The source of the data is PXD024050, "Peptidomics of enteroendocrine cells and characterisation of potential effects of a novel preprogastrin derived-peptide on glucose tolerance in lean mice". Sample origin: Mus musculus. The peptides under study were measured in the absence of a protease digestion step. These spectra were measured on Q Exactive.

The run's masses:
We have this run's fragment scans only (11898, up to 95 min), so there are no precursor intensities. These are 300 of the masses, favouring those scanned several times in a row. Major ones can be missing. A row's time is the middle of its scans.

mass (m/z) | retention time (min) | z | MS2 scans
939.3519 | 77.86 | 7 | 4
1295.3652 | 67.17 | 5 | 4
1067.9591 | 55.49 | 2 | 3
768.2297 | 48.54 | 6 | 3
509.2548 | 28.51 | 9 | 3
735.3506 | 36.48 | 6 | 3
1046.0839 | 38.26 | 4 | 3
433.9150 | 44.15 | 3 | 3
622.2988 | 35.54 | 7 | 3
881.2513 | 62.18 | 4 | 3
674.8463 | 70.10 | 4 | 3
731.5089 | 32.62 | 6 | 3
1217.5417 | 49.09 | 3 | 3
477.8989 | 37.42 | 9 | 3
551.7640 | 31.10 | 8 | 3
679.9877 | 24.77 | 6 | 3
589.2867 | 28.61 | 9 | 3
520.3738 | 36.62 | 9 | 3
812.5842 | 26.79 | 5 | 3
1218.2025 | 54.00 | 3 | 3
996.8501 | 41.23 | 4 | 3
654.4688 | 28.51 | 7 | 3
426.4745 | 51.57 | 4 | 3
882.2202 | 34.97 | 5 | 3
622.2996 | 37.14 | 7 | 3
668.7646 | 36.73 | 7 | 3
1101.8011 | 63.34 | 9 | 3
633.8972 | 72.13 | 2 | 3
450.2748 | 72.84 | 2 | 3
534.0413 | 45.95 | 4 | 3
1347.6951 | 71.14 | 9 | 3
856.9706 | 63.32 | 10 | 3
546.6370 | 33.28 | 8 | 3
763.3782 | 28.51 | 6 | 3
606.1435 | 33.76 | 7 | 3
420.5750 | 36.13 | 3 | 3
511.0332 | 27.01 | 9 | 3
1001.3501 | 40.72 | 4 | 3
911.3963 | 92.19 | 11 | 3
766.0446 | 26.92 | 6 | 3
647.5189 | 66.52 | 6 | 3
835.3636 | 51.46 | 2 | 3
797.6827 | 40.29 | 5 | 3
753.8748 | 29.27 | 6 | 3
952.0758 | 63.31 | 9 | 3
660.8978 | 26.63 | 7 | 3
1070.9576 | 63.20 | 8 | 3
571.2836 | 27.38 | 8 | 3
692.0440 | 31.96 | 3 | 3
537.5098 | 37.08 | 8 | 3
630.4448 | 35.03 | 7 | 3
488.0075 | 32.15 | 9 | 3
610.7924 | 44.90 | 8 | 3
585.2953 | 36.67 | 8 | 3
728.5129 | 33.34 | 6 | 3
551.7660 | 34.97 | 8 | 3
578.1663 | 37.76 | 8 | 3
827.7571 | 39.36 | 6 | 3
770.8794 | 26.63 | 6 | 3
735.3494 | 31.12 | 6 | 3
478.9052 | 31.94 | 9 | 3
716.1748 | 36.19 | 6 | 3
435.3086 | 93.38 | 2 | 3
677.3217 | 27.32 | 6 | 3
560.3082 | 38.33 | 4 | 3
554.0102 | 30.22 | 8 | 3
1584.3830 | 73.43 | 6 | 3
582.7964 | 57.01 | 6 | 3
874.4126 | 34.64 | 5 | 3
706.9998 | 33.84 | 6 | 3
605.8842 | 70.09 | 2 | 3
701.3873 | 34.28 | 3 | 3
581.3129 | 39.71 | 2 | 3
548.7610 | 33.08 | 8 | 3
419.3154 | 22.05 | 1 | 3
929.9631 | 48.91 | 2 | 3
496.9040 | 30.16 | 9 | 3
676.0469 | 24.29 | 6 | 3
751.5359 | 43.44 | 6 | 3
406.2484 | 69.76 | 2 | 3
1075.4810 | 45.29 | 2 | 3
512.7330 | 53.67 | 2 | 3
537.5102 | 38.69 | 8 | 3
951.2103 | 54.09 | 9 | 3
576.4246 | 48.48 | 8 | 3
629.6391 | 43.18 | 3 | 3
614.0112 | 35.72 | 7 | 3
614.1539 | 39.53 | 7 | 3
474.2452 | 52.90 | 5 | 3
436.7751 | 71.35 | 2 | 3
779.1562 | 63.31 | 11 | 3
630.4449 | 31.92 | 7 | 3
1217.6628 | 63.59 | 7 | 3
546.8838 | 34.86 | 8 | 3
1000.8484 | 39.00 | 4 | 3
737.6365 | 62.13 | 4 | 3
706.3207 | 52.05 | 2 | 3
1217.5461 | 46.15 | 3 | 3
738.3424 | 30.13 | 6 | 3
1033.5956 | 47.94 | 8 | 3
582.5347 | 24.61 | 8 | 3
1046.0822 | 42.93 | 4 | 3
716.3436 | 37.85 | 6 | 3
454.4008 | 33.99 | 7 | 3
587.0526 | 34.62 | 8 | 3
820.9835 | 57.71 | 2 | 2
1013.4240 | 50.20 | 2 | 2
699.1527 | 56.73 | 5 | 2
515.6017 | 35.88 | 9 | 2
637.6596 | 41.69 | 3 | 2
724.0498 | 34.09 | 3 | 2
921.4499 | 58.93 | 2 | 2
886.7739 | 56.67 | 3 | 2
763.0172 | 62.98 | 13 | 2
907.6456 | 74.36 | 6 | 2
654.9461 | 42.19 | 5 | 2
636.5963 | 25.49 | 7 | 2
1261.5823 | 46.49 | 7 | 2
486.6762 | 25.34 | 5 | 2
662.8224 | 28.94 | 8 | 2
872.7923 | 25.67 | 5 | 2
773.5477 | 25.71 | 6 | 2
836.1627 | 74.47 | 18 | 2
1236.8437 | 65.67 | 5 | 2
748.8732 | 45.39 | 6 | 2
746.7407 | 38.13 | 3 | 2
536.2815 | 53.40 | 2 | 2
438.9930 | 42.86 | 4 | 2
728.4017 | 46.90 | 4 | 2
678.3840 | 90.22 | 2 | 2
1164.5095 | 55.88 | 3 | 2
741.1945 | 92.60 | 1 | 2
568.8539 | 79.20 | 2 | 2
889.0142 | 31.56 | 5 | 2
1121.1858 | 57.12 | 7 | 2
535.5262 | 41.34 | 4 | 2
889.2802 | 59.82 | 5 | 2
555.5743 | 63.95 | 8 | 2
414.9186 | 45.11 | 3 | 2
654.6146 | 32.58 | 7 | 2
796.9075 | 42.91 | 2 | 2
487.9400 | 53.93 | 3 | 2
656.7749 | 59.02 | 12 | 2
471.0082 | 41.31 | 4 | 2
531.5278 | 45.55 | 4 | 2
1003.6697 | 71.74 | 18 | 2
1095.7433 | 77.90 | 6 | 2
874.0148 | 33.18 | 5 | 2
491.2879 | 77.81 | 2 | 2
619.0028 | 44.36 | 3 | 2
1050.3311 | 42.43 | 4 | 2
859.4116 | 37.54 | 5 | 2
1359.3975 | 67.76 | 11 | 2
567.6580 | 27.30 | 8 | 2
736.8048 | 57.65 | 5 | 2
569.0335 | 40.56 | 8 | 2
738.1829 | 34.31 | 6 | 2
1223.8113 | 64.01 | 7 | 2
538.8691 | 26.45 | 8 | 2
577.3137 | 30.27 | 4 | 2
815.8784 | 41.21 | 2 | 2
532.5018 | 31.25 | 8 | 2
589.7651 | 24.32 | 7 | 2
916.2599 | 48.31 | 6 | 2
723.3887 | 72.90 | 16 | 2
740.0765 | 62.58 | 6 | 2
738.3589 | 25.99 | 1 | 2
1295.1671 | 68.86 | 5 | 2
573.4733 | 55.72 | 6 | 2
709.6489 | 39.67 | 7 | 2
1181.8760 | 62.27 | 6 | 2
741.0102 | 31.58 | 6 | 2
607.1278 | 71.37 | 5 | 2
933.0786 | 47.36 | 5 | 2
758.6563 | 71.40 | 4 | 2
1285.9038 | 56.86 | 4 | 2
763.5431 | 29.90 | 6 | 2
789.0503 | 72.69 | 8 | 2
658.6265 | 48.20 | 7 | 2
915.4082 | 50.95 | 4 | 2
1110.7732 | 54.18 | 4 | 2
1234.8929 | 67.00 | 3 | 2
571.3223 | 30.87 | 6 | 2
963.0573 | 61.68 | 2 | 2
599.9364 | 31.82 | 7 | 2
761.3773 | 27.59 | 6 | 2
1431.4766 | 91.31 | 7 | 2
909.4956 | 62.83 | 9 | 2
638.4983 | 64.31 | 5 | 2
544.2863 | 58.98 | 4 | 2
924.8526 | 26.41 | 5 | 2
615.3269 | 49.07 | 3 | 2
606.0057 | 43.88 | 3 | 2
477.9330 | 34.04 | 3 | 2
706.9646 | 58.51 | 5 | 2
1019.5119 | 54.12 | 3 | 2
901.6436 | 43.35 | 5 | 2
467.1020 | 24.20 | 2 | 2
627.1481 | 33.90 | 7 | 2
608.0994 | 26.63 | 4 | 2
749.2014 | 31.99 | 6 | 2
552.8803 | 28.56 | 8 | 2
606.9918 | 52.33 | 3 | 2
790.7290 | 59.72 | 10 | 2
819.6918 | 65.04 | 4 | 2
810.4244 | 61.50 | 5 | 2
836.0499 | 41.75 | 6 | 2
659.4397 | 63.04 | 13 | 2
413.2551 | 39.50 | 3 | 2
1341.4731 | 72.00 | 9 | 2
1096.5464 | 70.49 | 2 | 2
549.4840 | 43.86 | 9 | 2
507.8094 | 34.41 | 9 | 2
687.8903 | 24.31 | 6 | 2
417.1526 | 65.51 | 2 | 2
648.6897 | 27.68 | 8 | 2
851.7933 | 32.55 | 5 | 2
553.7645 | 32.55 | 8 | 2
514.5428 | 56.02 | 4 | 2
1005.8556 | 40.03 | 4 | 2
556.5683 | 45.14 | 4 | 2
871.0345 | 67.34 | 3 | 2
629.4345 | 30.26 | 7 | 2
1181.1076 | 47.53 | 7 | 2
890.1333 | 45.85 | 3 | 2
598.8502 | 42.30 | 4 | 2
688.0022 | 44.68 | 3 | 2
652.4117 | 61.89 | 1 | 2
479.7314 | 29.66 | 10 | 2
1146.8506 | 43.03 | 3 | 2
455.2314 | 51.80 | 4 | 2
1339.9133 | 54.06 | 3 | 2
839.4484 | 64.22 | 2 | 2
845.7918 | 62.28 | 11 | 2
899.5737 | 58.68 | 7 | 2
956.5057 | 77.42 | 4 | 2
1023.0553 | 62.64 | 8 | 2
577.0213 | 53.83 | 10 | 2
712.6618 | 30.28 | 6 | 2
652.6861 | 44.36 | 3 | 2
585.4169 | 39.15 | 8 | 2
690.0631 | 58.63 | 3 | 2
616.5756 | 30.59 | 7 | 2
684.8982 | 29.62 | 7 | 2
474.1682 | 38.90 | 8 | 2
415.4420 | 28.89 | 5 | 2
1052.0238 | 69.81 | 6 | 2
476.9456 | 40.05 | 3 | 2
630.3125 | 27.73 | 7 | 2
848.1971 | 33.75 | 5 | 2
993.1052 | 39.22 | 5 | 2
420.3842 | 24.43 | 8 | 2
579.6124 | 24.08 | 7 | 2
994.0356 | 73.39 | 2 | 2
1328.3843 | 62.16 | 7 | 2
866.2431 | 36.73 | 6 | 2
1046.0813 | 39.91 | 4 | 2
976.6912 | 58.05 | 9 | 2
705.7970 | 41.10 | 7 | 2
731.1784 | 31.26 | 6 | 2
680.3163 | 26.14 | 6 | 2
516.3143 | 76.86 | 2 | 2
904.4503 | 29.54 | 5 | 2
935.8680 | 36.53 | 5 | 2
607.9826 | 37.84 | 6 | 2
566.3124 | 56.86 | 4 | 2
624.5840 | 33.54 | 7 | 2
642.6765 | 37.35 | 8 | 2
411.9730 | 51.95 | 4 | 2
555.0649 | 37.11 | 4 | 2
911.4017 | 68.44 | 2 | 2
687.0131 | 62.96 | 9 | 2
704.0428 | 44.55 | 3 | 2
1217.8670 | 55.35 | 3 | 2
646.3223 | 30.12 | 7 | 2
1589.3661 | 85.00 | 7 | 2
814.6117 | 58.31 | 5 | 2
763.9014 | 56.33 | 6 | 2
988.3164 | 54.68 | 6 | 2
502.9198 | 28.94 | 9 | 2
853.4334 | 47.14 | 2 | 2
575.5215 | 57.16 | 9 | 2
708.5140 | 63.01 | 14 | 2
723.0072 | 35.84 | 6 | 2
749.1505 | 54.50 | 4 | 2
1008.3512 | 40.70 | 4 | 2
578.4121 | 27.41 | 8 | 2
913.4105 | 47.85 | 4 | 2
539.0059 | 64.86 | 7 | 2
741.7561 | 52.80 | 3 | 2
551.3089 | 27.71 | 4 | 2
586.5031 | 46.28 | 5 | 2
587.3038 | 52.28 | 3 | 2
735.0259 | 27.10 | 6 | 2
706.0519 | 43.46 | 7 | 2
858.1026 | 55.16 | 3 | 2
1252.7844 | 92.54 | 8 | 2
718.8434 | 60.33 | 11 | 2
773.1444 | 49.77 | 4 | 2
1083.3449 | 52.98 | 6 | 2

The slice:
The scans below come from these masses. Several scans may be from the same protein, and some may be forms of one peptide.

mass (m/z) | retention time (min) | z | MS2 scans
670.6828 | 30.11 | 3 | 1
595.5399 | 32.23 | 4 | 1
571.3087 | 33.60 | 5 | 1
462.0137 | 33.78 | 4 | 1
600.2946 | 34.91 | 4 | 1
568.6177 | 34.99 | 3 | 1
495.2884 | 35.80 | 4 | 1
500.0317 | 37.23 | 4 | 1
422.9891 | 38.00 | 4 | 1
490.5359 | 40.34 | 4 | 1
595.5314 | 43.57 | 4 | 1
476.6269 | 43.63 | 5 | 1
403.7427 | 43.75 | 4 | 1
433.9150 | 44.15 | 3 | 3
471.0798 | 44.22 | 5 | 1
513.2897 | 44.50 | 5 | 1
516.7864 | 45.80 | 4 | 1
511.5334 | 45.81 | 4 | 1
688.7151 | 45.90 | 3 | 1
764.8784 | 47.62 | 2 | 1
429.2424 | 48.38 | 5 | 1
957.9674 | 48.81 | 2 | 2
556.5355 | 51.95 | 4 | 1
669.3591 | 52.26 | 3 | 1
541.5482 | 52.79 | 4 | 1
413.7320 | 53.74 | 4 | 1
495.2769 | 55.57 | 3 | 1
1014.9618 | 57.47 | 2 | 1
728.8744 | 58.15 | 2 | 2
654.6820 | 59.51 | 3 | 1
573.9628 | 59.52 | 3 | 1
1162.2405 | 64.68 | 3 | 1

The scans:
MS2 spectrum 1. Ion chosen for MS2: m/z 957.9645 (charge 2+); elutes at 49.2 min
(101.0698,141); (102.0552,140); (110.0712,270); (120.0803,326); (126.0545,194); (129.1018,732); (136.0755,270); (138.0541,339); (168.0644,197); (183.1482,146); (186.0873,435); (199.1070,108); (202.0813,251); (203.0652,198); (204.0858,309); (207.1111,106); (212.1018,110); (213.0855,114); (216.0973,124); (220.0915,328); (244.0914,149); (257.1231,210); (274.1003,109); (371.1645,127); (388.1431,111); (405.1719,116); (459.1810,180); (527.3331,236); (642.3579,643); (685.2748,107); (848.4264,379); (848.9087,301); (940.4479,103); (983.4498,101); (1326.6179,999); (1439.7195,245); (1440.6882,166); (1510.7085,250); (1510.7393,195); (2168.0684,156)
Call: KVWLDPNETNEIANANS
Confidence: high
Other contenders: -
Fragment ions: imm E (102.0552); int(AN) (186.0873); y2-H2O (202.0813); y2-NH3 (203.0652); int(PN) (212.1018); int(DP) (213.0855); int(TN) (216.0973); y2 (220.0915); int(NE) (244.0914); int(ANA) (257.1231); y3-NH3 (274.1003); int(ANAN) (371.1645); y4-NH3 (388.1431); y4 (405.1719); y5-NH3 (459.1810); b4 (527.3331); b5 (642.3579); int(PNETNE) (685.2748); b15++ (848.4264); b11 (1326.6179); b12 (1439.7195); b13 (1510.7393)

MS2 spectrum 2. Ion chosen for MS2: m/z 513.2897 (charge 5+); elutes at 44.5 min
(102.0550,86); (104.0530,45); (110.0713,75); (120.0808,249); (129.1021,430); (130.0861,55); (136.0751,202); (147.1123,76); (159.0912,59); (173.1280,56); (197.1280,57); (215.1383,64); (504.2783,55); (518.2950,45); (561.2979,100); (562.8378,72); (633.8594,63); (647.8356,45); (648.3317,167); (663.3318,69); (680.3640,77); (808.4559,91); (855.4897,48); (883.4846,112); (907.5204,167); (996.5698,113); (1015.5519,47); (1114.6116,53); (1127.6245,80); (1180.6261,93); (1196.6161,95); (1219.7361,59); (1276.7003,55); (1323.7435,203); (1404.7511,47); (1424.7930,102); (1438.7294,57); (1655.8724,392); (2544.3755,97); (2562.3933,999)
Call: RRSVPTWLKLTSDDVKEQIYK
Confidence: high
Other contenders: -
Fragment ions: imm E (102.0550); y1-H2O (129.1021); y1-NH3 (130.0861); imm Y (136.0751); y1 (147.1123); imm W (159.0912); b9++ (562.8378); y11++ (663.3318); y5 (680.3640); y6 (808.4559); a7 (855.4897); b7 (883.4846); y7 (907.5204); b8 (996.5698); b10-H2O (1219.7361); y12 (1438.7294); b14 (1655.8724); parent (2562.3933)

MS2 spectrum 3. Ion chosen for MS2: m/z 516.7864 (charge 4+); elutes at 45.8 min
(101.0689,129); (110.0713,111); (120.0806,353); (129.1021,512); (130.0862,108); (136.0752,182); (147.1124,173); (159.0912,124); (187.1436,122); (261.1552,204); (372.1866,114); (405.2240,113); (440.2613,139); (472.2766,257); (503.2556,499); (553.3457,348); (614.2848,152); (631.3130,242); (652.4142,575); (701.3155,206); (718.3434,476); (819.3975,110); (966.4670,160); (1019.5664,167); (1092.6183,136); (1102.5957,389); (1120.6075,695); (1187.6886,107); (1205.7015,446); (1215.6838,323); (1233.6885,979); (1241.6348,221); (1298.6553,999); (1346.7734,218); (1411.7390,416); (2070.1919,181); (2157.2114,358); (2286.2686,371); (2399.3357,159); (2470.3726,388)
Call: LPGHLKPFETLLSQNQGGK
Confidence: very high
Other contenders: -
Fragment ions: imm Q (101.0689); imm H (110.0713); imm F (120.0806); y1-H2O (129.1021); y1-NH3 (130.0862); y1 (147.1124); y3 (261.1552); y4-NH3 (372.1866); b4 (405.2240); y5 (503.2556); y6-NH3 (614.2848); y6 (631.3130); y7-NH3 (701.3155); y7 (718.3434); b9 (1019.5664); a10 (1092.6183); b10-H2O (1102.5957); b10 (1120.6075); a11 (1205.7015); b11-H2O (1215.6838); b11 (1233.6885); b12 (1346.7734)

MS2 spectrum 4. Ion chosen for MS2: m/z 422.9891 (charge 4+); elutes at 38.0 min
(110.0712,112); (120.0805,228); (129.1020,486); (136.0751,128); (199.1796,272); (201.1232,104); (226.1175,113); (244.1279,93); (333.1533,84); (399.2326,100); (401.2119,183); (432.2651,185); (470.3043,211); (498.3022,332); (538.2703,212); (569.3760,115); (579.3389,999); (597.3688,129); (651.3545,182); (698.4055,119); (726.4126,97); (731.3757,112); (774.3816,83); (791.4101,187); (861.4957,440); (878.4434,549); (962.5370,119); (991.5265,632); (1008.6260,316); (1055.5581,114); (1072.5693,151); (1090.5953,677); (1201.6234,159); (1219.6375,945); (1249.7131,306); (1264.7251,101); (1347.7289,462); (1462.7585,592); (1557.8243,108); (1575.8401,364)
Call: LIDKEVISPDTRRF
Confidence: very high
Other contenders: -
Fragment ions: imm F (120.0805); a2 (199.1796); int(IS) (201.1232); int(DK) (244.1279); y4 (579.3389); b6 (698.4055); y6-NH3 (774.3816); y6 (791.4101); y7 (878.4434); y8 (991.5265); y9 (1090.5953); y10-H2O (1201.6234); y10 (1219.6375); y11 (1347.7289); y12 (1462.7585); y13-H2O (1557.8243); y13 (1575.8401)

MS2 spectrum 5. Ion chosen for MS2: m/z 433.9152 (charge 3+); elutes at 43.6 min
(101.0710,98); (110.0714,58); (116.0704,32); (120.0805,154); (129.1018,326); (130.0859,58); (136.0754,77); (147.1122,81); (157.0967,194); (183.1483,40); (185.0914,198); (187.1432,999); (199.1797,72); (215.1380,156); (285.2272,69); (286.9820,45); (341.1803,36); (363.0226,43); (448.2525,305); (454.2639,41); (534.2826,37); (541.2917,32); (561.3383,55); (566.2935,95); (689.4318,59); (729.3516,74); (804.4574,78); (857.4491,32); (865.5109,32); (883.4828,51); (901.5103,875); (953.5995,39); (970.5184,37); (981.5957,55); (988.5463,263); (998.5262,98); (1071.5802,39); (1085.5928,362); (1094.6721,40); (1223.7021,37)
Call: TLPSPDKLPGFK
Confidence: very high
Other contenders: -
Fragment ions: imm F (120.0805); y1-H2O (129.1018); y1-NH3 (130.0859); y1 (147.1122); int(PS-CO) (157.0967); int(PS) (185.0914); a2 (187.1432); b2 (215.1380); int(PDK) (341.1803); y4 (448.2525); int(PDKL) (454.2639); y5 (561.3383); y6 (689.4318); y7 (804.4574); y8 (901.5103); y9 (988.5463); y10 (1085.5928)

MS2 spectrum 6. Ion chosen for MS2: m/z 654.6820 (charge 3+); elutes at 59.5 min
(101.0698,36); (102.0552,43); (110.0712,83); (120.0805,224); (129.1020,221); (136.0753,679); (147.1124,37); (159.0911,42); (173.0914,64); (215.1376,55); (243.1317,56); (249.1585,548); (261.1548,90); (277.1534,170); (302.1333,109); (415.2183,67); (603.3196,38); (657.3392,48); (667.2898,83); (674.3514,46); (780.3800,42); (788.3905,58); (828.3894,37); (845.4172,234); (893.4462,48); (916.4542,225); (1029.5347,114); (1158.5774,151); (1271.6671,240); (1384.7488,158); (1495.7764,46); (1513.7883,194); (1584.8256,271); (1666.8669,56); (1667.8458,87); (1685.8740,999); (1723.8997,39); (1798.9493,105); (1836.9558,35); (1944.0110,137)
Call: YLTAEILELAGNAARDNK
Confidence: very high
Other contenders: -
Fragment ions: imm E (102.0552); y1-H2O (129.1020); imm Y (136.0753); y1 (147.1124); int(TA) (173.0914); int(LT) (215.1376); int(EI) (243.1317); a2 (249.1585); y2 (261.1548); b2 (277.1534); int(TAE) (302.1333); int(LTAE) (415.2183); y5 (603.3196); y6 (674.3514); y7 (788.3905); y8-NH3 (828.3894); y8 (845.4172); y9 (916.4542); y10 (1029.5347); y11 (1158.5774); y12 (1271.6671); y13 (1384.7488); y14-H2O (1495.7764); y14 (1513.7883); y15 (1584.8256); y16-H2O (1667.8458); y16 (1685.8740); y17 (1798.9493)

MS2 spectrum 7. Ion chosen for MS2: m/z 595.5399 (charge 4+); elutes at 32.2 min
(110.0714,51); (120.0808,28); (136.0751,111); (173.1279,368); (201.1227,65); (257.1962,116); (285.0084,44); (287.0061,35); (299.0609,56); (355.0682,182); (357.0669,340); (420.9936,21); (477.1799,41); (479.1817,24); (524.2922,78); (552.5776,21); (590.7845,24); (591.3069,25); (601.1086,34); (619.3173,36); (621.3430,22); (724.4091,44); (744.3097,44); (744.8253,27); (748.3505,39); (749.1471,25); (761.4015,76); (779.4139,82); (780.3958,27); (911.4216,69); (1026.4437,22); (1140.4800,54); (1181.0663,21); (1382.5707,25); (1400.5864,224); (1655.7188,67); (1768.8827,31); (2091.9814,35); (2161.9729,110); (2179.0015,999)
Call: SIPRAQAPASPYNDYEGRKGDS
Confidence: high
Other contenders: -
Fragment ions: imm Y (136.0751); a2 (173.1279); b2 (201.1227); int(PRAQA) (524.2922); y15+++ (552.5776); y6 (619.3173); int(PRAQAP) (621.3430); b7 (724.4091); y13++ (744.3097); y7 (748.3505); y8 (911.4216); y9 (1026.4437); y10 (1140.4800); y12-H2O (1382.5707); y12 (1400.5864); y15 (1655.7188); y20-NH3 (2161.9729); y20 (2179.0015)

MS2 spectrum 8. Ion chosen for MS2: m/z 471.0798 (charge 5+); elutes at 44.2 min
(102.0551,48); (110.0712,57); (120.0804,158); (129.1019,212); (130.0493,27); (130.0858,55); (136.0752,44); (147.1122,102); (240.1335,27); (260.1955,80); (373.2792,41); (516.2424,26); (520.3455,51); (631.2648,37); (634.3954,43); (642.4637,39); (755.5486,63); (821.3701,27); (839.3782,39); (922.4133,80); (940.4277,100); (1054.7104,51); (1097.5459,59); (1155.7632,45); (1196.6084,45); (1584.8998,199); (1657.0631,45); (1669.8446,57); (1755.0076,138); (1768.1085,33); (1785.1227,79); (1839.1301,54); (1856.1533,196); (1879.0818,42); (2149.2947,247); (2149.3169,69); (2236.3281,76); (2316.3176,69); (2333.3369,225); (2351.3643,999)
Call: DSHGVAQVRFVTGNKILRILK
Confidence: very high
Other contenders: -
Fragment ions: imm H (110.0712); imm F (120.0804); y1-H2O (129.1019); y1-NH3 (130.0858); y1 (147.1122); y2 (260.1955); y3 (373.2792); y5 (642.4637); y6 (755.5486); y9 (1054.7104); b10 (1097.5459); y10 (1155.7632); b11 (1196.6084); y14 (1657.0631); y15-NH3 (1768.1085); y15 (1785.1227); y16-NH3 (1839.1301); y16 (1856.1533); y19 (2149.3169); y20 (2236.3281); parent (2351.3643)

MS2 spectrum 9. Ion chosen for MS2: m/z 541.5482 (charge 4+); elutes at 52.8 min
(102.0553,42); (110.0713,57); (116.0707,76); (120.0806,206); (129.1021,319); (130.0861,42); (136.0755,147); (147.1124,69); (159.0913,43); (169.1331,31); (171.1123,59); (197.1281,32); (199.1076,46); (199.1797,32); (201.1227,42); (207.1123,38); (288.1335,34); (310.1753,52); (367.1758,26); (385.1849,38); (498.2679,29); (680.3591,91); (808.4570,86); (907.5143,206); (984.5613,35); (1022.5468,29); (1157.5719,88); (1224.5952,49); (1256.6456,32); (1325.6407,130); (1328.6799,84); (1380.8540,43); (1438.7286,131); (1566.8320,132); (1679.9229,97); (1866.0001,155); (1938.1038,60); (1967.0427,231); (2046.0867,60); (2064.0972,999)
Against scan 2, the neutral mass is about 399.25 Da lighter. The peaks in common include scan 2's y1, y5, y6, y7 and y12. Shifted by that mass: that scan's b14 to 1256.6456 (b11 here).
Call: VPTWLKLTSDDVKEQIYK
Confidence: very high
Other contenders: -
Fragment ions: imm E (102.0553); y1-H2O (129.1021); y1-NH3 (130.0861); imm Y (136.0755); y1 (147.1124); imm W (159.0913); a2 (169.1331); int(PT-CO) (171.1123); b2 (197.1281); int(PT) (199.1076); int(TW) (288.1335); y2 (310.1753); int(PTW-H2O) (367.1758); int(PTW) (385.1849); int(PTWL) (498.2679); y5 (680.3591); y6 (808.4570); y7 (907.5143); y8 (1022.5468); y10 (1224.5952); b11 (1256.6456); y11 (1325.6407); y12 (1438.7286); y13 (1566.8320); y14 (1679.9229); y15 (1866.0001); y16 (1967.0427); y17-H2O (2046.0867); y17 (2064.0972)

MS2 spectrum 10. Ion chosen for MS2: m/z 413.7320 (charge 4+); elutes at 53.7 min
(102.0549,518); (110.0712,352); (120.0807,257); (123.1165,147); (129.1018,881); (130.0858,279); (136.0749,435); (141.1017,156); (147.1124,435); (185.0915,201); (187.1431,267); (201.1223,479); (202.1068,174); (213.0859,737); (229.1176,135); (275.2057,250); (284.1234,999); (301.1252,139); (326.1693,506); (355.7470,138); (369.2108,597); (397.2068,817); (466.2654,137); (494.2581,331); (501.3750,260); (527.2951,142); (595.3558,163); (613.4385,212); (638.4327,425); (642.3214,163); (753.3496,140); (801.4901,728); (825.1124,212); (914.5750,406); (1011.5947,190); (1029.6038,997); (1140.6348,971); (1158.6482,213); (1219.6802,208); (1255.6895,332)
Call: APDLPEDLYHLIKK
Confidence: very high
Other contenders: -
Fragment ions: imm E (102.0549); imm H (110.0712); y1-H2O (129.1018); y1-NH3 (130.0858); imm Y (136.0749); a2 (141.1017); y1 (147.1124); int(PD-CO) (185.0915); int(DL-CO) (201.1223); int(PD) (213.0859); int(DL) (229.1176); y2 (275.2057); b3 (284.1234); int(PDL) (326.1693); a4 (369.2108); b4 (397.2068); a5 (466.2654); b5 (494.2581); y4 (501.3750); int(LYHL) (527.2951); y5 (638.4327); y6 (801.4901); y7 (914.5750); y8-H2O (1011.5947); y8 (1029.6038); y9-H2O (1140.6348); y9 (1158.6482); y10 (1255.6895)

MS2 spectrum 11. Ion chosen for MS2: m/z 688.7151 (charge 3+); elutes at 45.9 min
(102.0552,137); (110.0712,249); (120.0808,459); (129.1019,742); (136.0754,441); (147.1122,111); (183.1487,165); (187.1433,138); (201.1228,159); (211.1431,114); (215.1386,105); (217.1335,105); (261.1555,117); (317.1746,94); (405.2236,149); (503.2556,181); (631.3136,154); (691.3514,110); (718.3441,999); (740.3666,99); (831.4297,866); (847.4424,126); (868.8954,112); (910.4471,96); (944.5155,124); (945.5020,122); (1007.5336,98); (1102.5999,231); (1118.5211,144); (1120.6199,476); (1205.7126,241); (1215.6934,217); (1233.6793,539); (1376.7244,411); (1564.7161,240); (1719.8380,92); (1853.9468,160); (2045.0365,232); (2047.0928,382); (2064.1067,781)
Same neutral mass as scan 3, in a different charge state and at about the same time. The peaks in common include that scan's b4, b10, y1, y3, y5, y6 and y7.
Call: LPGHLKPFETLLSQNQGGK
Confidence: very high
Other contenders: -
Fragment ions: imm E (102.0552); imm H (110.0712); imm F (120.0808); y1-H2O (129.1019); y1 (147.1122); a2 (183.1487); int(TL-CO) (187.1433); int(LS) (201.1228); b2 (211.1431); int(TL) (215.1386); y3 (261.1555); b4 (405.2236); y5 (503.2556); y6 (631.3136); y7 (718.3441); y8 (831.4297); y9 (944.5155); b10-H2O (1102.5999); b10 (1120.6199); b11-H2O (1215.6934); parent (2064.1067)

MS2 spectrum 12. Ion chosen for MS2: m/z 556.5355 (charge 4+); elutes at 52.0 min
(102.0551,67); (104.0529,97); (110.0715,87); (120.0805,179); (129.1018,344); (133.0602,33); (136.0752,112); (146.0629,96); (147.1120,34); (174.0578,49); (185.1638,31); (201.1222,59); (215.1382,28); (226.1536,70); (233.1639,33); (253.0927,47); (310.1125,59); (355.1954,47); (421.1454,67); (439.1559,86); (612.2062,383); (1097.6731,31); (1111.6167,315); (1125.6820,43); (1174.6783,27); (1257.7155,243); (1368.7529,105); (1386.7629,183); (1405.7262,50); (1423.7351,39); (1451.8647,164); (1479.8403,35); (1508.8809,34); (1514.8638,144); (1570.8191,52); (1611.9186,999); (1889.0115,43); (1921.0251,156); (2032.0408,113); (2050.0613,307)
Call: (ac)-MEGHDPKEPEQLRKLFIGG
Confidence: high
Other contenders: -
Fragment ions: imm E (102.0551); imm M (104.0529); imm H (110.0715); imm F (120.0805); y2 (133.0602); a1 (146.0629); b1 (174.0578); int(PK) (226.1536); int(HD) (253.0927); int(GHD) (310.1125); int(PKE) (355.1954); int(EGHD) (439.1559); b5 (612.2062); y11 (1257.7155); y12-H2O (1368.7529); y12 (1386.7629); y13 (1514.8638); y14 (1611.9186); y17 (1921.0251); y18-H2O (2032.0408); y18 (2050.0613)

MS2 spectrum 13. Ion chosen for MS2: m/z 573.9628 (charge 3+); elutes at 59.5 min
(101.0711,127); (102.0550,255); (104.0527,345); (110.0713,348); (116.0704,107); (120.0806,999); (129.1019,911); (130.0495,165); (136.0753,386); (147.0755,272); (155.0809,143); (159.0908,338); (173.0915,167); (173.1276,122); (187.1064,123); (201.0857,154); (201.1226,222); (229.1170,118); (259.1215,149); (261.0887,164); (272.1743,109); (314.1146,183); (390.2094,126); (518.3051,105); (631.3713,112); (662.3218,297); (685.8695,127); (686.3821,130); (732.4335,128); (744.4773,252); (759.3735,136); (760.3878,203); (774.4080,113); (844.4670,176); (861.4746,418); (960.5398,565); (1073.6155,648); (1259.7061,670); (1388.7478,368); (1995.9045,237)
Call: EAMEWLVETLKSRQ
Confidence: very high
Other contenders: -
Fragment ions: imm Q (101.0711); a1 (102.0550); imm M (104.0527); y1-NH3 (130.0495); y1 (147.0755); imm W (159.0908); a2 (173.0915); b2 (201.0857); int(VE-CO) (201.1226); int(VE) (229.1170); int(ME) (261.0887); b3-H2O (314.1146); y3 (390.2094); y4 (518.3051); y11-H2O++ (685.8695); y6 (732.4335); y7 (861.4746); y8 (960.5398); y9 (1073.6155); y10 (1259.7061); y11 (1388.7478)

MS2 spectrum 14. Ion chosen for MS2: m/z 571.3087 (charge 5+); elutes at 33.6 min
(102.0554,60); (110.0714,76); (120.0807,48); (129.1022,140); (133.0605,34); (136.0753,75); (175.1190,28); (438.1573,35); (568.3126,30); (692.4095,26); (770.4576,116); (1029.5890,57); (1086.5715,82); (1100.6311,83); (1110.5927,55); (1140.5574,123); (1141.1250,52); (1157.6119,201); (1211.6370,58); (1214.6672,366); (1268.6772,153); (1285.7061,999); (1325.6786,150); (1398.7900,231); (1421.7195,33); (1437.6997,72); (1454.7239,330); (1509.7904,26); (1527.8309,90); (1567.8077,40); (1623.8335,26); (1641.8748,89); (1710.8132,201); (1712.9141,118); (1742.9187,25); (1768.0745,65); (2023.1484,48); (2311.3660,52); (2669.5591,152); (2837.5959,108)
Call: KKVWLDPNETNEIANANSRQQIRK
Confidence: high
Other contenders: -
Fragment ions: imm E (102.0554); b2++ (129.1022); b6 (770.4576); y8 (1029.5890); y9 (1100.6311); b9 (1110.5927); b10 (1211.6370); y10 (1214.6672); y11-NH3 (1268.6772); y11 (1285.7061); b11 (1325.6786); y12 (1398.7900); b12-NH3 (1437.6997); b12 (1454.7239); y13 (1527.8309); b13 (1567.8077); y14 (1641.8748); y15 (1742.9187)

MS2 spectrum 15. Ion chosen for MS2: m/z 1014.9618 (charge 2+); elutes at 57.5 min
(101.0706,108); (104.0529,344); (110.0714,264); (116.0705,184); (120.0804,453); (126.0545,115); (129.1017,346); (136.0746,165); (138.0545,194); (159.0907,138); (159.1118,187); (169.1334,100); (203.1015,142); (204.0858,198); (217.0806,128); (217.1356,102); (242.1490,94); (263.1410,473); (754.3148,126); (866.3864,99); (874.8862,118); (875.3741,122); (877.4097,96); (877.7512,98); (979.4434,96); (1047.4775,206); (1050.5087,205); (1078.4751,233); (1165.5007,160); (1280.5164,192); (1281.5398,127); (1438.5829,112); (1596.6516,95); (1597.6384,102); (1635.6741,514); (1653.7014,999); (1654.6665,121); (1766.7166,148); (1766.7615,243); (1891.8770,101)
Call: TDENFESRVSDTGSAGLML
Confidence: very high
Other contenders: -
Fragment ions: imm M (104.0529); imm F (120.0804); b2 (217.0806); int(AGL) (242.1490); y2 (263.1410); b14-H2O++ (754.3148); b17-H2O++ (874.8862); b17-NH3++ (875.3741); y11 (1050.5087); b9 (1078.4751); b10 (1165.5007); b11 (1280.5164); b13 (1438.5829); b15 (1596.6516); b16-H2O (1635.6741); b16 (1653.7014); b17 (1766.7615)

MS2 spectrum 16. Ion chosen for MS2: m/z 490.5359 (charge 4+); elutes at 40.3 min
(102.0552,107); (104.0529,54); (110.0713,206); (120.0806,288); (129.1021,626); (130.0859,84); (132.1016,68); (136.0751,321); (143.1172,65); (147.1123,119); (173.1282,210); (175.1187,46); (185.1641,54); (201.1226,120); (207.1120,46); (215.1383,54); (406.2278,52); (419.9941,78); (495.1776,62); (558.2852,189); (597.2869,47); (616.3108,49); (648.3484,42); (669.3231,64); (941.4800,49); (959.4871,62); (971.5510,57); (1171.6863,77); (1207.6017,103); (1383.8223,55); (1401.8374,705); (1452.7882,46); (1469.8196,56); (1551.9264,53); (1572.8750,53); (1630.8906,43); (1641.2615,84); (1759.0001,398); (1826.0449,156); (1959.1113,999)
Call: SLKNDLRKLKDELASTK
Confidence: high
Other contenders: -
Fragment ions: imm E (102.0552); y1-H2O (129.1021); y1-NH3 (130.0859); y1 (147.1123); a2 (173.1282); b2 (201.1226); y4 (406.2278); b5 (558.2852); y6 (648.3484); y12-H2O (1383.8223); y12 (1401.8374); y15 (1759.0001); parent (1959.1113)

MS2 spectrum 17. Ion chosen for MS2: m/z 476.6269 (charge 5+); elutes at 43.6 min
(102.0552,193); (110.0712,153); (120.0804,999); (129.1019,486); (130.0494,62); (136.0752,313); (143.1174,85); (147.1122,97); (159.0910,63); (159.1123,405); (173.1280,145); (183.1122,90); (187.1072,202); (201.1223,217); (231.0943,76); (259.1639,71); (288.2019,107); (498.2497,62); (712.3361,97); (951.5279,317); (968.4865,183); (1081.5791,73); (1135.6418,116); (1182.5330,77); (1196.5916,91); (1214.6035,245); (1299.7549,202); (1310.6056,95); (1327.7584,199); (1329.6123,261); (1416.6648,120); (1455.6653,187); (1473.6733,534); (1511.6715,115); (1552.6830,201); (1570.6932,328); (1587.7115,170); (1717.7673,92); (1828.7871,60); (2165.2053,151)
Call: SVVTEEFNGSDWERAMKEHK
Confidence: high
Other contenders: -
Fragment ions: imm E (102.0552); imm H (110.0712); imm F (120.0804); y1-H2O (129.1019); y1 (147.1122); imm W (159.0910); a2 (159.1123); int(VT-CO) (173.1280); int(VT-H2O) (183.1122); b2 (187.1072); int(VT) (201.1223); int(TE) (231.0943); b5-H2O (498.2497); y9-H2O (1196.5916); y9 (1214.6035); y10 (1329.6123); y11 (1416.6648); y12-H2O (1455.6653); y12 (1473.6733); y13-NH3 (1570.6932); y13 (1587.7115); y14-NH3 (1717.7673)

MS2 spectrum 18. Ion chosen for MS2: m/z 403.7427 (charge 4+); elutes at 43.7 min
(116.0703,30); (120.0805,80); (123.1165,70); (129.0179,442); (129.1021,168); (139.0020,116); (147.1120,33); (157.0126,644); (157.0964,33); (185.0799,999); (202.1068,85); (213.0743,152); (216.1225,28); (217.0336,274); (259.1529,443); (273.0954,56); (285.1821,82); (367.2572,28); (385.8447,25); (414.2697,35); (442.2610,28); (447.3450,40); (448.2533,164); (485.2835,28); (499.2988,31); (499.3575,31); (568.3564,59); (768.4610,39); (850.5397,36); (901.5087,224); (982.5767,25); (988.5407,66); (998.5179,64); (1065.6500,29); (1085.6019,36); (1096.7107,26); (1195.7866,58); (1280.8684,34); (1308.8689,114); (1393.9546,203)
Relative to scan 5, this peptide measures about 312.22 Da heavier. The peaks in common include scan 5's y1, y4, y8, y9 and y10.
Call: LKATLPSPDKLPGFK
Confidence: high
Other contenders: -
Fragment ions: imm F (120.0805); y1-H2O (129.1021); y1 (147.1120); b4 (414.2697); y4 (448.2533); y8 (901.5087); y9 (988.5407); y10 (1085.6019)

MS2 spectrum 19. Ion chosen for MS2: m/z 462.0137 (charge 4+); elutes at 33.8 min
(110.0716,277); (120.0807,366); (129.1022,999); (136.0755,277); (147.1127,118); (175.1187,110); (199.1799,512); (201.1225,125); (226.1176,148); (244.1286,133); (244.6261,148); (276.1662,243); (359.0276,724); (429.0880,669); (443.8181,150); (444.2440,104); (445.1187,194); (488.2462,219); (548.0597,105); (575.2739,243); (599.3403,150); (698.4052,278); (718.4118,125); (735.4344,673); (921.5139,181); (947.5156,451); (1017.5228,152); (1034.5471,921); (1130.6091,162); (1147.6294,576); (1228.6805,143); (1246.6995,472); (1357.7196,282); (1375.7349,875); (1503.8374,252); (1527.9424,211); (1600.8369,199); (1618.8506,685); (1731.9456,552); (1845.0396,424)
Against scan 4, this peptide measures about 156.10 Da heavier. Recurring here: that scan's b6. Moved by the same mass: scan 4's y4 to 735.4344 (y5 here), y6 to 947.5156 (y7 here), y7 to 1034.5471 (y8 here), y8 to 1147.6294 (y9 here), y9 to 1246.6995 (y10 here).
Call: LIDKEVISPDTRRFR
Confidence: very high
Other contenders: -
Fragment ions: imm F (120.0807); y1 (175.1187); a2 (199.1799); int(IS) (201.1225); int(DK) (244.1286); b5 (599.3403); b6 (698.4052); y5-NH3 (718.4118); y5 (735.4344); y7 (947.5156); y8-NH3 (1017.5228); y8 (1034.5471); y9-NH3 (1130.6091); y9 (1147.6294); y10-H2O (1228.6805); y10 (1246.6995); y11-H2O (1357.7196); y11 (1375.7349); y12 (1503.8374); y13 (1618.8506); y14 (1731.9456); parent (1845.0396)

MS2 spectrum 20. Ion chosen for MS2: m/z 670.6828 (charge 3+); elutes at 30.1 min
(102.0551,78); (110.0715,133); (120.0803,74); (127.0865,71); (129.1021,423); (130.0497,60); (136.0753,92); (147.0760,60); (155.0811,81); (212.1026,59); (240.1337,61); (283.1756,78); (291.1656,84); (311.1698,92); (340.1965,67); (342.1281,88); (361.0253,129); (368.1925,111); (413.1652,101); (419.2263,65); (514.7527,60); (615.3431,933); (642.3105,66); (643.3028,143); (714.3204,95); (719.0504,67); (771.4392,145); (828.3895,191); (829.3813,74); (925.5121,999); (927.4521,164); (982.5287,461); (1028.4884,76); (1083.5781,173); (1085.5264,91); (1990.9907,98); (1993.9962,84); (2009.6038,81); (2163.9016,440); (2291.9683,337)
Call: GEKGAEAANVTGPGGVPVQGSK
Confidence: high
Other contenders: -
Fragment ions: imm E (102.0551); int(GP-CO) (127.0865); y1-H2O (129.1021); int(GP) (155.0811); int(GPG) (212.1026); y3 (291.1656); int(PGGV) (311.1698); y4 (419.2263); b11++ (514.7527); y6 (615.3431); b7 (643.3028); y8 (771.4392); b9 (828.3895); y10 (925.5121); b10 (927.4521); y11 (982.5287); b11 (1028.4884); y12 (1083.5781); b12 (1085.5264)

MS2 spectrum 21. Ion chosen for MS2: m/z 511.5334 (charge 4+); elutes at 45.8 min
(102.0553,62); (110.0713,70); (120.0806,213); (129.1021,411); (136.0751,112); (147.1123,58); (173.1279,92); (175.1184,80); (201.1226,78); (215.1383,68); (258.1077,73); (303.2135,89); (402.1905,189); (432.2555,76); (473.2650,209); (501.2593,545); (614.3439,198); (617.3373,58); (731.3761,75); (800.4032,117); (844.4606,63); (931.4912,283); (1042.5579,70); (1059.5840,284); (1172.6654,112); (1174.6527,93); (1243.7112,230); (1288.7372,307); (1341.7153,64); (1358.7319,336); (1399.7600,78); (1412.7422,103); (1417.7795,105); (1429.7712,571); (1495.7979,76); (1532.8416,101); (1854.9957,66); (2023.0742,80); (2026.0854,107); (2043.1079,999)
Call: RMNVLADALKSINNAEKR
Confidence: very high
Other contenders: -
Fragment ions: imm E (102.0553); int(SI-CO) (173.1279); y1 (175.1184); int(SI) (201.1226); int(ADA) (258.1077); y2 (303.2135); b3 (402.1905); y3 (432.2555); a4 (473.2650); b4 (501.2593); b5 (614.3439); y5 (617.3373); y6 (731.3761); b7 (800.4032); y7 (844.4606); y8 (931.4912); y9-NH3 (1042.5579); y9 (1059.5840); y10 (1172.6654); y11 (1243.7112); y12-NH3 (1341.7153); y12 (1358.7319); y13-NH3 (1412.7422); y13 (1429.7712); parent (2043.1079)

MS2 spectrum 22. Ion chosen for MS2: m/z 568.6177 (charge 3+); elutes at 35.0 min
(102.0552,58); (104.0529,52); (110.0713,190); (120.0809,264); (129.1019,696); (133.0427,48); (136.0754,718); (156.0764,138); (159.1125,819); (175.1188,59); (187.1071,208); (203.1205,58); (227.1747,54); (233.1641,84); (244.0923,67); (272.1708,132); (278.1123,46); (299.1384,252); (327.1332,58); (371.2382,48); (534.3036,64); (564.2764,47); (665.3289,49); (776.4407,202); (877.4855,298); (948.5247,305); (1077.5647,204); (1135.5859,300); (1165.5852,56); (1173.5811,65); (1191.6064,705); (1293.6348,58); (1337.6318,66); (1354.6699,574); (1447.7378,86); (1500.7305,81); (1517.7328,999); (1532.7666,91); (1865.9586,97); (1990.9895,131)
Call: SVYYNEATGGKYVPR
Confidence: very high
Other contenders: -
Fragment ions: imm E (102.0552); imm Y (136.0754); a2 (159.1125); y1 (175.1188); b2 (187.1071); int(NE) (244.0923); y2 (272.1708); int(YN) (278.1123); int(YY-CO) (299.1384); int(YY) (327.1332); y3 (371.2382); y4 (534.3036); y7 (776.4407); y8 (877.4855); y9 (948.5247); y10 (1077.5647); y11 (1191.6064); y12-NH3 (1337.6318); y12 (1354.6699); y13 (1517.7328)

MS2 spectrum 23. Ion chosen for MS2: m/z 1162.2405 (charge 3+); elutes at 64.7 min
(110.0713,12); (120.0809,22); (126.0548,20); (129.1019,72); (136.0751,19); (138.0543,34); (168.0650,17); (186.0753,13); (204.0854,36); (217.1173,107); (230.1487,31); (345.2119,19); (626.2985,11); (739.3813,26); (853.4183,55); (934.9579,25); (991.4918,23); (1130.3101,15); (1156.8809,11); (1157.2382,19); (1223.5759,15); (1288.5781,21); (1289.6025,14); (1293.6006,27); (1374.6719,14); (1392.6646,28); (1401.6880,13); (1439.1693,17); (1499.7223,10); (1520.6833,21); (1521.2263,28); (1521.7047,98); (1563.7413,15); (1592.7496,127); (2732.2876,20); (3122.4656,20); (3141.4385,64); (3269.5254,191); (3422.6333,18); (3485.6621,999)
Call: unknown

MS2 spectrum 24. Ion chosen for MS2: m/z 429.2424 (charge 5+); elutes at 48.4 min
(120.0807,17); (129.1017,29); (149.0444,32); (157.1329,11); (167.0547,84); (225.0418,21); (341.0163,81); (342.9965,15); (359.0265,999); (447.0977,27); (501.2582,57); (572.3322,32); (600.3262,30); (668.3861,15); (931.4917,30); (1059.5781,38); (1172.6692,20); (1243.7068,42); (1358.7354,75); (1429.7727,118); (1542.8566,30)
Relative to scan 21, the neutral mass is about 99.07 Da heavier. The peaks in common include that scan's y8, y9, y10, y11, y12 and y13. Shifted by that mass: that scan's b3 to 501.2582 (b4 here), b4 to 600.3262 (b5 here).
Call: VRMNVLADALKSINNAEKR
Confidence: high
Other contenders: -
Fragment ions: b2-NH3++ (120.0807); b4 (501.2582); a5 (572.3322); b5 (600.3262); y8 (931.4917); y9 (1059.5781); y10 (1172.6692); y11 (1243.7068); y12 (1358.7354); y13 (1429.7727); y14 (1542.8566)

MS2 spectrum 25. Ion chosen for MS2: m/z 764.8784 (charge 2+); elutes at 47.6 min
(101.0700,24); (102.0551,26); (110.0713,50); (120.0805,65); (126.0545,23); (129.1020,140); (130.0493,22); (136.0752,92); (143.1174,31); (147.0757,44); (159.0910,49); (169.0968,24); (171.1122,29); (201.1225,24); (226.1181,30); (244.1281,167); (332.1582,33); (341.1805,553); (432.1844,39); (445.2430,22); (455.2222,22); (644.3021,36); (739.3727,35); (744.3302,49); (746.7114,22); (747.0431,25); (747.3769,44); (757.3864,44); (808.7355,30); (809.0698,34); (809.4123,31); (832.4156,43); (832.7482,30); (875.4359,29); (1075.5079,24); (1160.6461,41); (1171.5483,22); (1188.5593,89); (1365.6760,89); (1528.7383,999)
Call: IPAYPAGSPGYNPPQ
Confidence: high
Other contenders: -
Fragment ions: imm Q (101.0700); y1-NH3 (130.0493); imm Y (136.0752); y1 (147.0757); y2-H2O (226.1181); y2 (244.1281); int(PAY) (332.1582); y3 (341.1805); int(PGYN) (432.1844); b4 (445.2430); y4 (455.2222); b8-H2O (739.3727); b8 (757.3864); b12 (1188.5593); parent (1528.7383)

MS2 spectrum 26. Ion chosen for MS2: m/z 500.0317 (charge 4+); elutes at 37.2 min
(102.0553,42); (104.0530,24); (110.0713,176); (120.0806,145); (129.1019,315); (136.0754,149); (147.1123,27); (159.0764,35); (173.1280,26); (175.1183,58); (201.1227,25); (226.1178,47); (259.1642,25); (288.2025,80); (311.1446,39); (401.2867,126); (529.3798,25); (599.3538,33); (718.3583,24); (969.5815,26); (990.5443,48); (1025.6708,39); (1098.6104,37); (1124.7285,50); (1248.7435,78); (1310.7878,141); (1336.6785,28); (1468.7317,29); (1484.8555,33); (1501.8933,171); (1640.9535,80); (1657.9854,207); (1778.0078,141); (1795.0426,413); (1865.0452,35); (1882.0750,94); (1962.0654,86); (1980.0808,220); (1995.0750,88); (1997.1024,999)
Relative to scan 8, this peptide measures about 354.26 Da lighter. Shifted by that mass: that scan's y5 to 288.2025 (y2 here), y6 to 401.2867 (y3 here), y16 to 1501.8933 (y13 here), y19 to 1795.0426 (y16 here), y20 to 1882.0750 (y17 here).
Call: DSHGVAQVRFVTGNKILR
Confidence: high
Other contenders: -
Fragment ions: imm H (110.0713); imm F (120.0806); int(TG) (159.0764); int(VT-CO) (173.1280); y1 (175.1183); int(VT) (201.1227); y2 (288.2025); y3 (401.2867); y4 (529.3798); b13-H2O (1336.6785); b14 (1468.7317); y13-NH3 (1484.8555); y13 (1501.8933); y15-NH3 (1640.9535); y15 (1657.9854); y16-NH3 (1778.0078); y16 (1795.0426); y17-NH3 (1865.0452); y17 (1882.0750); parent (1997.1024)

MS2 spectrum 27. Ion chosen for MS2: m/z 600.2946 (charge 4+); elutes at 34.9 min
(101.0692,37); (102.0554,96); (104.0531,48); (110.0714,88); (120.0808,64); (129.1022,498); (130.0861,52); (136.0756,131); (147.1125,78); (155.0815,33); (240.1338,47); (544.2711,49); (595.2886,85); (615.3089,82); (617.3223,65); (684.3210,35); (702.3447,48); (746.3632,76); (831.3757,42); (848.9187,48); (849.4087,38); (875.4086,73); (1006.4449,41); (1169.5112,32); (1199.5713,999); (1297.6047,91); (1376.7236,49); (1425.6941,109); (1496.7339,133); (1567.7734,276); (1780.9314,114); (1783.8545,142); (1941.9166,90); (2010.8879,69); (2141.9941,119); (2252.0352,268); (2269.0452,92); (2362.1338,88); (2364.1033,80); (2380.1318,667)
Call: KQAESASEAAKKYMEENDQLK
Confidence: very high
Other contenders: -
Fragment ions: imm Q (101.0692); imm E (102.0554); imm M (104.0531); b2-H2O++ (120.0808); y1-H2O (129.1022); y1-NH3 (130.0861); imm Y (136.0756); y1 (147.1125); b2-NH3 (240.1338); b5 (544.2711); y15+++ (595.2886); b6 (615.3089); y5 (617.3223); b7-H2O (684.3210); b7 (702.3447); y6 (746.3632); b8 (831.3757); y14++ (848.9187); y7 (875.4086); y8 (1006.4449); y9 (1169.5112); parent++ (1199.5713); y10 (1297.6047); y11 (1425.6941); y12 (1496.7339); y13 (1567.7734); y15 (1783.8545); y17 (1941.9166); b18 (2010.8879); y19 (2141.9941); b20 (2252.0352)

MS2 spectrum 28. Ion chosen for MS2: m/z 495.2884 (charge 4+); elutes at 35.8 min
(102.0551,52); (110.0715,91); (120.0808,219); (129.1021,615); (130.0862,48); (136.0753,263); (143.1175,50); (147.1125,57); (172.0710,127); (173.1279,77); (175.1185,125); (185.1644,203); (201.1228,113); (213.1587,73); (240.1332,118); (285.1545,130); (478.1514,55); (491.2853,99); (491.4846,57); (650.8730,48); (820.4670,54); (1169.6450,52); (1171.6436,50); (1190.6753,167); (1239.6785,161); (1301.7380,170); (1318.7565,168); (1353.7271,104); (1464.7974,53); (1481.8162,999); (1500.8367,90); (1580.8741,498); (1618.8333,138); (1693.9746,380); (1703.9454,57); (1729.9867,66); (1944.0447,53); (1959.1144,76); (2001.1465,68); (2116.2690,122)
Call: NGLLVYQGKGKFAIRADK
Confidence: high
Other contenders: -
Fragment ions: imm F (120.0808); y1-H2O (129.1021); y1-NH3 (130.0862); imm Y (136.0753); y1 (147.1125); b2 (172.0710); int(LV-CO) (185.1644); int(LV) (213.1587); b3 (285.1545); y12-H2O++ (650.8730); y7 (820.4670); y12-NH3 (1301.7380); y12 (1318.7565); y13-NH3 (1464.7974); y13 (1481.8162); y14 (1580.8741); y15 (1693.9746)

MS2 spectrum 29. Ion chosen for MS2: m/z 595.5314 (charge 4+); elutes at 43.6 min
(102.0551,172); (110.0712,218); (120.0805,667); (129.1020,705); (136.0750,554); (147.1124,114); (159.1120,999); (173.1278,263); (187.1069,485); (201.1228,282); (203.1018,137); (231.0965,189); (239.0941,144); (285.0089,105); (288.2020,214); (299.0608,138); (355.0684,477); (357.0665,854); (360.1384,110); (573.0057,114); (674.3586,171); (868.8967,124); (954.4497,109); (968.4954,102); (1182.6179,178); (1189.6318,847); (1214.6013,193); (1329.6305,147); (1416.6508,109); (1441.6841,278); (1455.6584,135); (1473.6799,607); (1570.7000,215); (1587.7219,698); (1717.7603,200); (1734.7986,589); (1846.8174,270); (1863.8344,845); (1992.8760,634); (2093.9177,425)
Same neutral mass as scan 17, in a different charge state and at about the same time. Recurring here: that scan's b2, y1, y9, y10, y11, y12 and y13.
Call: SVVTEEFNGSDWERAMKEHK
Confidence: very high
Other contenders: -
Fragment ions: imm E (102.0551); imm H (110.0712); imm F (120.0805); y1-H2O (129.1020); y1 (147.1124); a2 (159.1120); int(VT-CO) (173.1278); b2 (187.1069); int(VT) (201.1228); int(TE-CO) (203.1018); int(TE) (231.0965); int(TEE) (360.1384); y9 (1214.6013); y10 (1329.6305); y11 (1416.6508); y12-H2O (1455.6584); y12 (1473.6799); y13-NH3 (1570.7000); y13 (1587.7219); y14-NH3 (1717.7603); y14 (1734.7986); y15-NH3 (1846.8174); y15 (1863.8344); y16 (1992.8760); y17 (2093.9177)

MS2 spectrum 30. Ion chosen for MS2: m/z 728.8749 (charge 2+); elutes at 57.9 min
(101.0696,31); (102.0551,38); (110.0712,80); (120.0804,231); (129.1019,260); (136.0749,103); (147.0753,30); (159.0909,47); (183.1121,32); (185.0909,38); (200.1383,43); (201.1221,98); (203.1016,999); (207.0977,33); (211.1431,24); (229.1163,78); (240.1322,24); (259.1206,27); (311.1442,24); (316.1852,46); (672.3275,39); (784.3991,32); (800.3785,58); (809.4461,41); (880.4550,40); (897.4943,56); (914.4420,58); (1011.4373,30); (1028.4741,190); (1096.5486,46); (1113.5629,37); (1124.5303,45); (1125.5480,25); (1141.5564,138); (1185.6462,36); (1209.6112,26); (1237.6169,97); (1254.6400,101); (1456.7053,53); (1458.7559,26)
Call: DLEKWQNNLLPS
Confidence: very high
Other contenders: -
Fragment ions: imm Q (101.0696); imm E (102.0551); imm W (159.0909); y2-H2O (185.0909); a2 (201.1221); y2 (203.1016); int(LP) (211.1431); b2 (229.1163); y3 (316.1852); b5 (672.3275); b8-NH3 (1011.4373); b8 (1028.4741); a9 (1113.5629); b9-NH3 (1124.5303); b9 (1141.5564); b10-NH3 (1237.6169); b10 (1254.6400)

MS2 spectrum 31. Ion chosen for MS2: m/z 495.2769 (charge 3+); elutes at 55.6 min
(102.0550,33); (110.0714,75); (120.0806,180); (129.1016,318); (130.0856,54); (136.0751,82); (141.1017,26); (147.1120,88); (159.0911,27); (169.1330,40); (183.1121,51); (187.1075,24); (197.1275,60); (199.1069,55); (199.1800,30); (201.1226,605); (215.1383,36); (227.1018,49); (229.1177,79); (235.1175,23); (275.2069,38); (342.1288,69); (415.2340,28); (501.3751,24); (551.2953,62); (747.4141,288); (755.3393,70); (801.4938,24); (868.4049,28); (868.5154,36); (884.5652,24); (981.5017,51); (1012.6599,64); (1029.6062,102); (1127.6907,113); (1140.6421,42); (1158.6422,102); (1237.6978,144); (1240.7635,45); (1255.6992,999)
Compared with scan 10, this peptide measures about 168.09 Da lighter. The peaks in common include that scan's y1, y2, y4, y6, y8, y9 and y10. Shifted by that mass: scan 10's b4 to 229.1177 (b2 here).
Call: DLPEDLYHLIKK
Confidence: very high
Other contenders: -
Fragment ions: imm E (102.0550); imm H (110.0714); y1-H2O (129.1016); y1-NH3 (130.0856); imm Y (136.0751); y1 (147.1120); int(PE-CO) (199.1069); a2 (201.1226); int(PE) (227.1018); b2 (229.1177); y2 (275.2069); int(PED) (342.1288); y4 (501.3751); y6 (801.4938); y8 (1029.6062); y9-H2O (1140.6421); y9 (1158.6422); y10-H2O (1237.6978); y10 (1255.6992)

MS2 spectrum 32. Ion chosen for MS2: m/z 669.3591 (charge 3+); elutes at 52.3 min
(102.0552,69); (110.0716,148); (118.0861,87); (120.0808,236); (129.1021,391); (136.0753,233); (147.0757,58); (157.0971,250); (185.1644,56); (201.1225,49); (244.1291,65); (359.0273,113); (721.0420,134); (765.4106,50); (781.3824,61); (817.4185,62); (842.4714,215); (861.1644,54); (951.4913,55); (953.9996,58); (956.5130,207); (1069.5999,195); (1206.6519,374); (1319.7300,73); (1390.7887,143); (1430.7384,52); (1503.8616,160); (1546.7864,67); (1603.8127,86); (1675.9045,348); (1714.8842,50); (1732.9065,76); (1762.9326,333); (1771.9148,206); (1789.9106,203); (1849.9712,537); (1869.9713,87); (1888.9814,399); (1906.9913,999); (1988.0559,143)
Call: VGSSGDIALHLNPRIGDSVV
Confidence: very high
Other contenders: -
Fragment ions: imm H (110.0716); y1 (118.0861); a2 (129.1021); b2 (157.0971); b3 (244.1291); y8 (842.4714); y19++ (953.9996); y9 (956.5130); y10 (1069.5999); y11 (1206.6519); y12 (1319.7300); y13 (1390.7887); y14 (1503.8616); y16 (1675.9045); y17 (1762.9326); b18-H2O (1771.9148); b18 (1789.9106); y18 (1849.9712); b19 (1888.9814); y19 (1906.9913)

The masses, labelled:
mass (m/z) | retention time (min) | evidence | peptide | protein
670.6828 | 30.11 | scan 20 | GEKGAEAANVTGPGGVPVQGSK | Ybx1
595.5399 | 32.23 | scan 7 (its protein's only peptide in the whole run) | SIPRAQAPASPYNDYEGRKGDS | Gprc5a (rests on one peptide)
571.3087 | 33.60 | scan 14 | KKVWLDPNETNEIANANSRQQIRK | Rpl19
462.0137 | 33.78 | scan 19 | LIDKEVISPDTRRFR | Cyb5r3
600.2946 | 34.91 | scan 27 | KQAESASEAAKKYMEENDQLK | Bcap31
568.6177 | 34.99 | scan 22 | SVYYNEATGGKYVPR | Tubb5
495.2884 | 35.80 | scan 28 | NGLLVYQGKGKFAIRADK | Cyb5r3
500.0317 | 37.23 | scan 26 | DSHGVAQVRFVTGNKILR | Rps13
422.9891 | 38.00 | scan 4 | LIDKEVISPDTRRF | Cyb5r3
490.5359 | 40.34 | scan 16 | SLKNDLRKLKDELASTK | Bcap31
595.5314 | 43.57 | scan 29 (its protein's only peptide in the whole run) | SVVTEEFNGSDWERAMKEHK | Cenpv (rests on one peptide)
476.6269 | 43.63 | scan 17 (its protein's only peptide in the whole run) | SVVTEEFNGSDWERAMKEHK | Cenpv (rests on one peptide)
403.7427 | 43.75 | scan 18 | LKATLPSPDKLPGFK | Uba1
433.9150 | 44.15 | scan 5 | TLPSPDKLPGFK | Uba1
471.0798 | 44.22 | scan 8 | DSHGVAQVRFVTGNKILRILK | Rps13
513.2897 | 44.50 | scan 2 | RRSVPTWLKLTSDDVKEQIYK | Rps13
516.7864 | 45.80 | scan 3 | LPGHLKPFETLLSQNQGGK | Gstp1 (or a close relative)
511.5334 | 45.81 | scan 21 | RMNVLADALKSINNAEKR | Rps15a
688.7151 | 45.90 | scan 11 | LPGHLKPFETLLSQNQGGK | Gstp1 (or a close relative)
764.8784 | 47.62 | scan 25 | IPAYPAGSPGYNPPQ | Lgals4
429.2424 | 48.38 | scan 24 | VRMNVLADALKSINNAEKR | Rps15a
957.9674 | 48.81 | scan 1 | KVWLDPNETNEIANANS | Rpl19
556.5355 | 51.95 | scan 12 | (ac)-MEGHDPKEPEQLRKLFIGG | a variant or close relative of Hnrnpa3
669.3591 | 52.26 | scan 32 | VGSSGDIALHLNPRIGDSVV | Lgals4
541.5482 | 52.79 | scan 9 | VPTWLKLTSDDVKEQIYK | Rps13
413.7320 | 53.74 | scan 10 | APDLPEDLYHLIKK | Rps13
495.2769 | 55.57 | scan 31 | DLPEDLYHLIKK | Rps13
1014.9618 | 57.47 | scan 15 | TDENFESRVSDTGSAGLML | Pdia3
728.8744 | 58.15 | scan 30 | DLEKWQNNLLPS | Rps15a
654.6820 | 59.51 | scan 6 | YLTAEILELAGNAARDNK | H2ac4 (or a close relative)
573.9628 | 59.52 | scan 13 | EAMEWLVETLKSRQ | Arl1
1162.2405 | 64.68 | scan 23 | unassigned | -

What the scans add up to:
- Scans 1 and 14: 2 peptides of Large ribosomal subunit protein eL19 (Rpl19, P84099). These scans cover residues 20-43 of its 196 residues.
- Scans 2, 8, 9, 10, 26 and 31: 6 peptides of Small ribosomal subunit protein uS15 (Rps13, P62301). These scans cover residues 19-39, 56-76 and 81-94 of its 151 residues.
- Scans 4, 19 and 28: 3 peptides of NADH-cytochrome b5 reductase 3 (Cyb5r3, Q9DCN2). These scans cover residues 47-61 and 146-163 of its 301 residues.
- Scans 5 and 18: 2 peptides of Ubiquitin-like modifier-activating enzyme 1 (Uba1, Q02053). These scans cover residues 829-843 of its 1058 residues.
- Scans 16 and 27: 2 peptides of B-cell receptor-associated protein 31 (Bcap31, Q61335). These scans cover residues 138-158 and 182-198 of its 245 residues.
- Scans 21, 24 and 30: 3 peptides of Small ribosomal subunit protein uS8 (Rps15a, P62245). These scans cover residues 2-20 and 85-96 of its 130 residues.
- Scans 25 and 32: 2 peptides of Galectin-4 (Lgals4, Q8K419). These scans cover residues 165-179 and 231-250 of its 326 residues.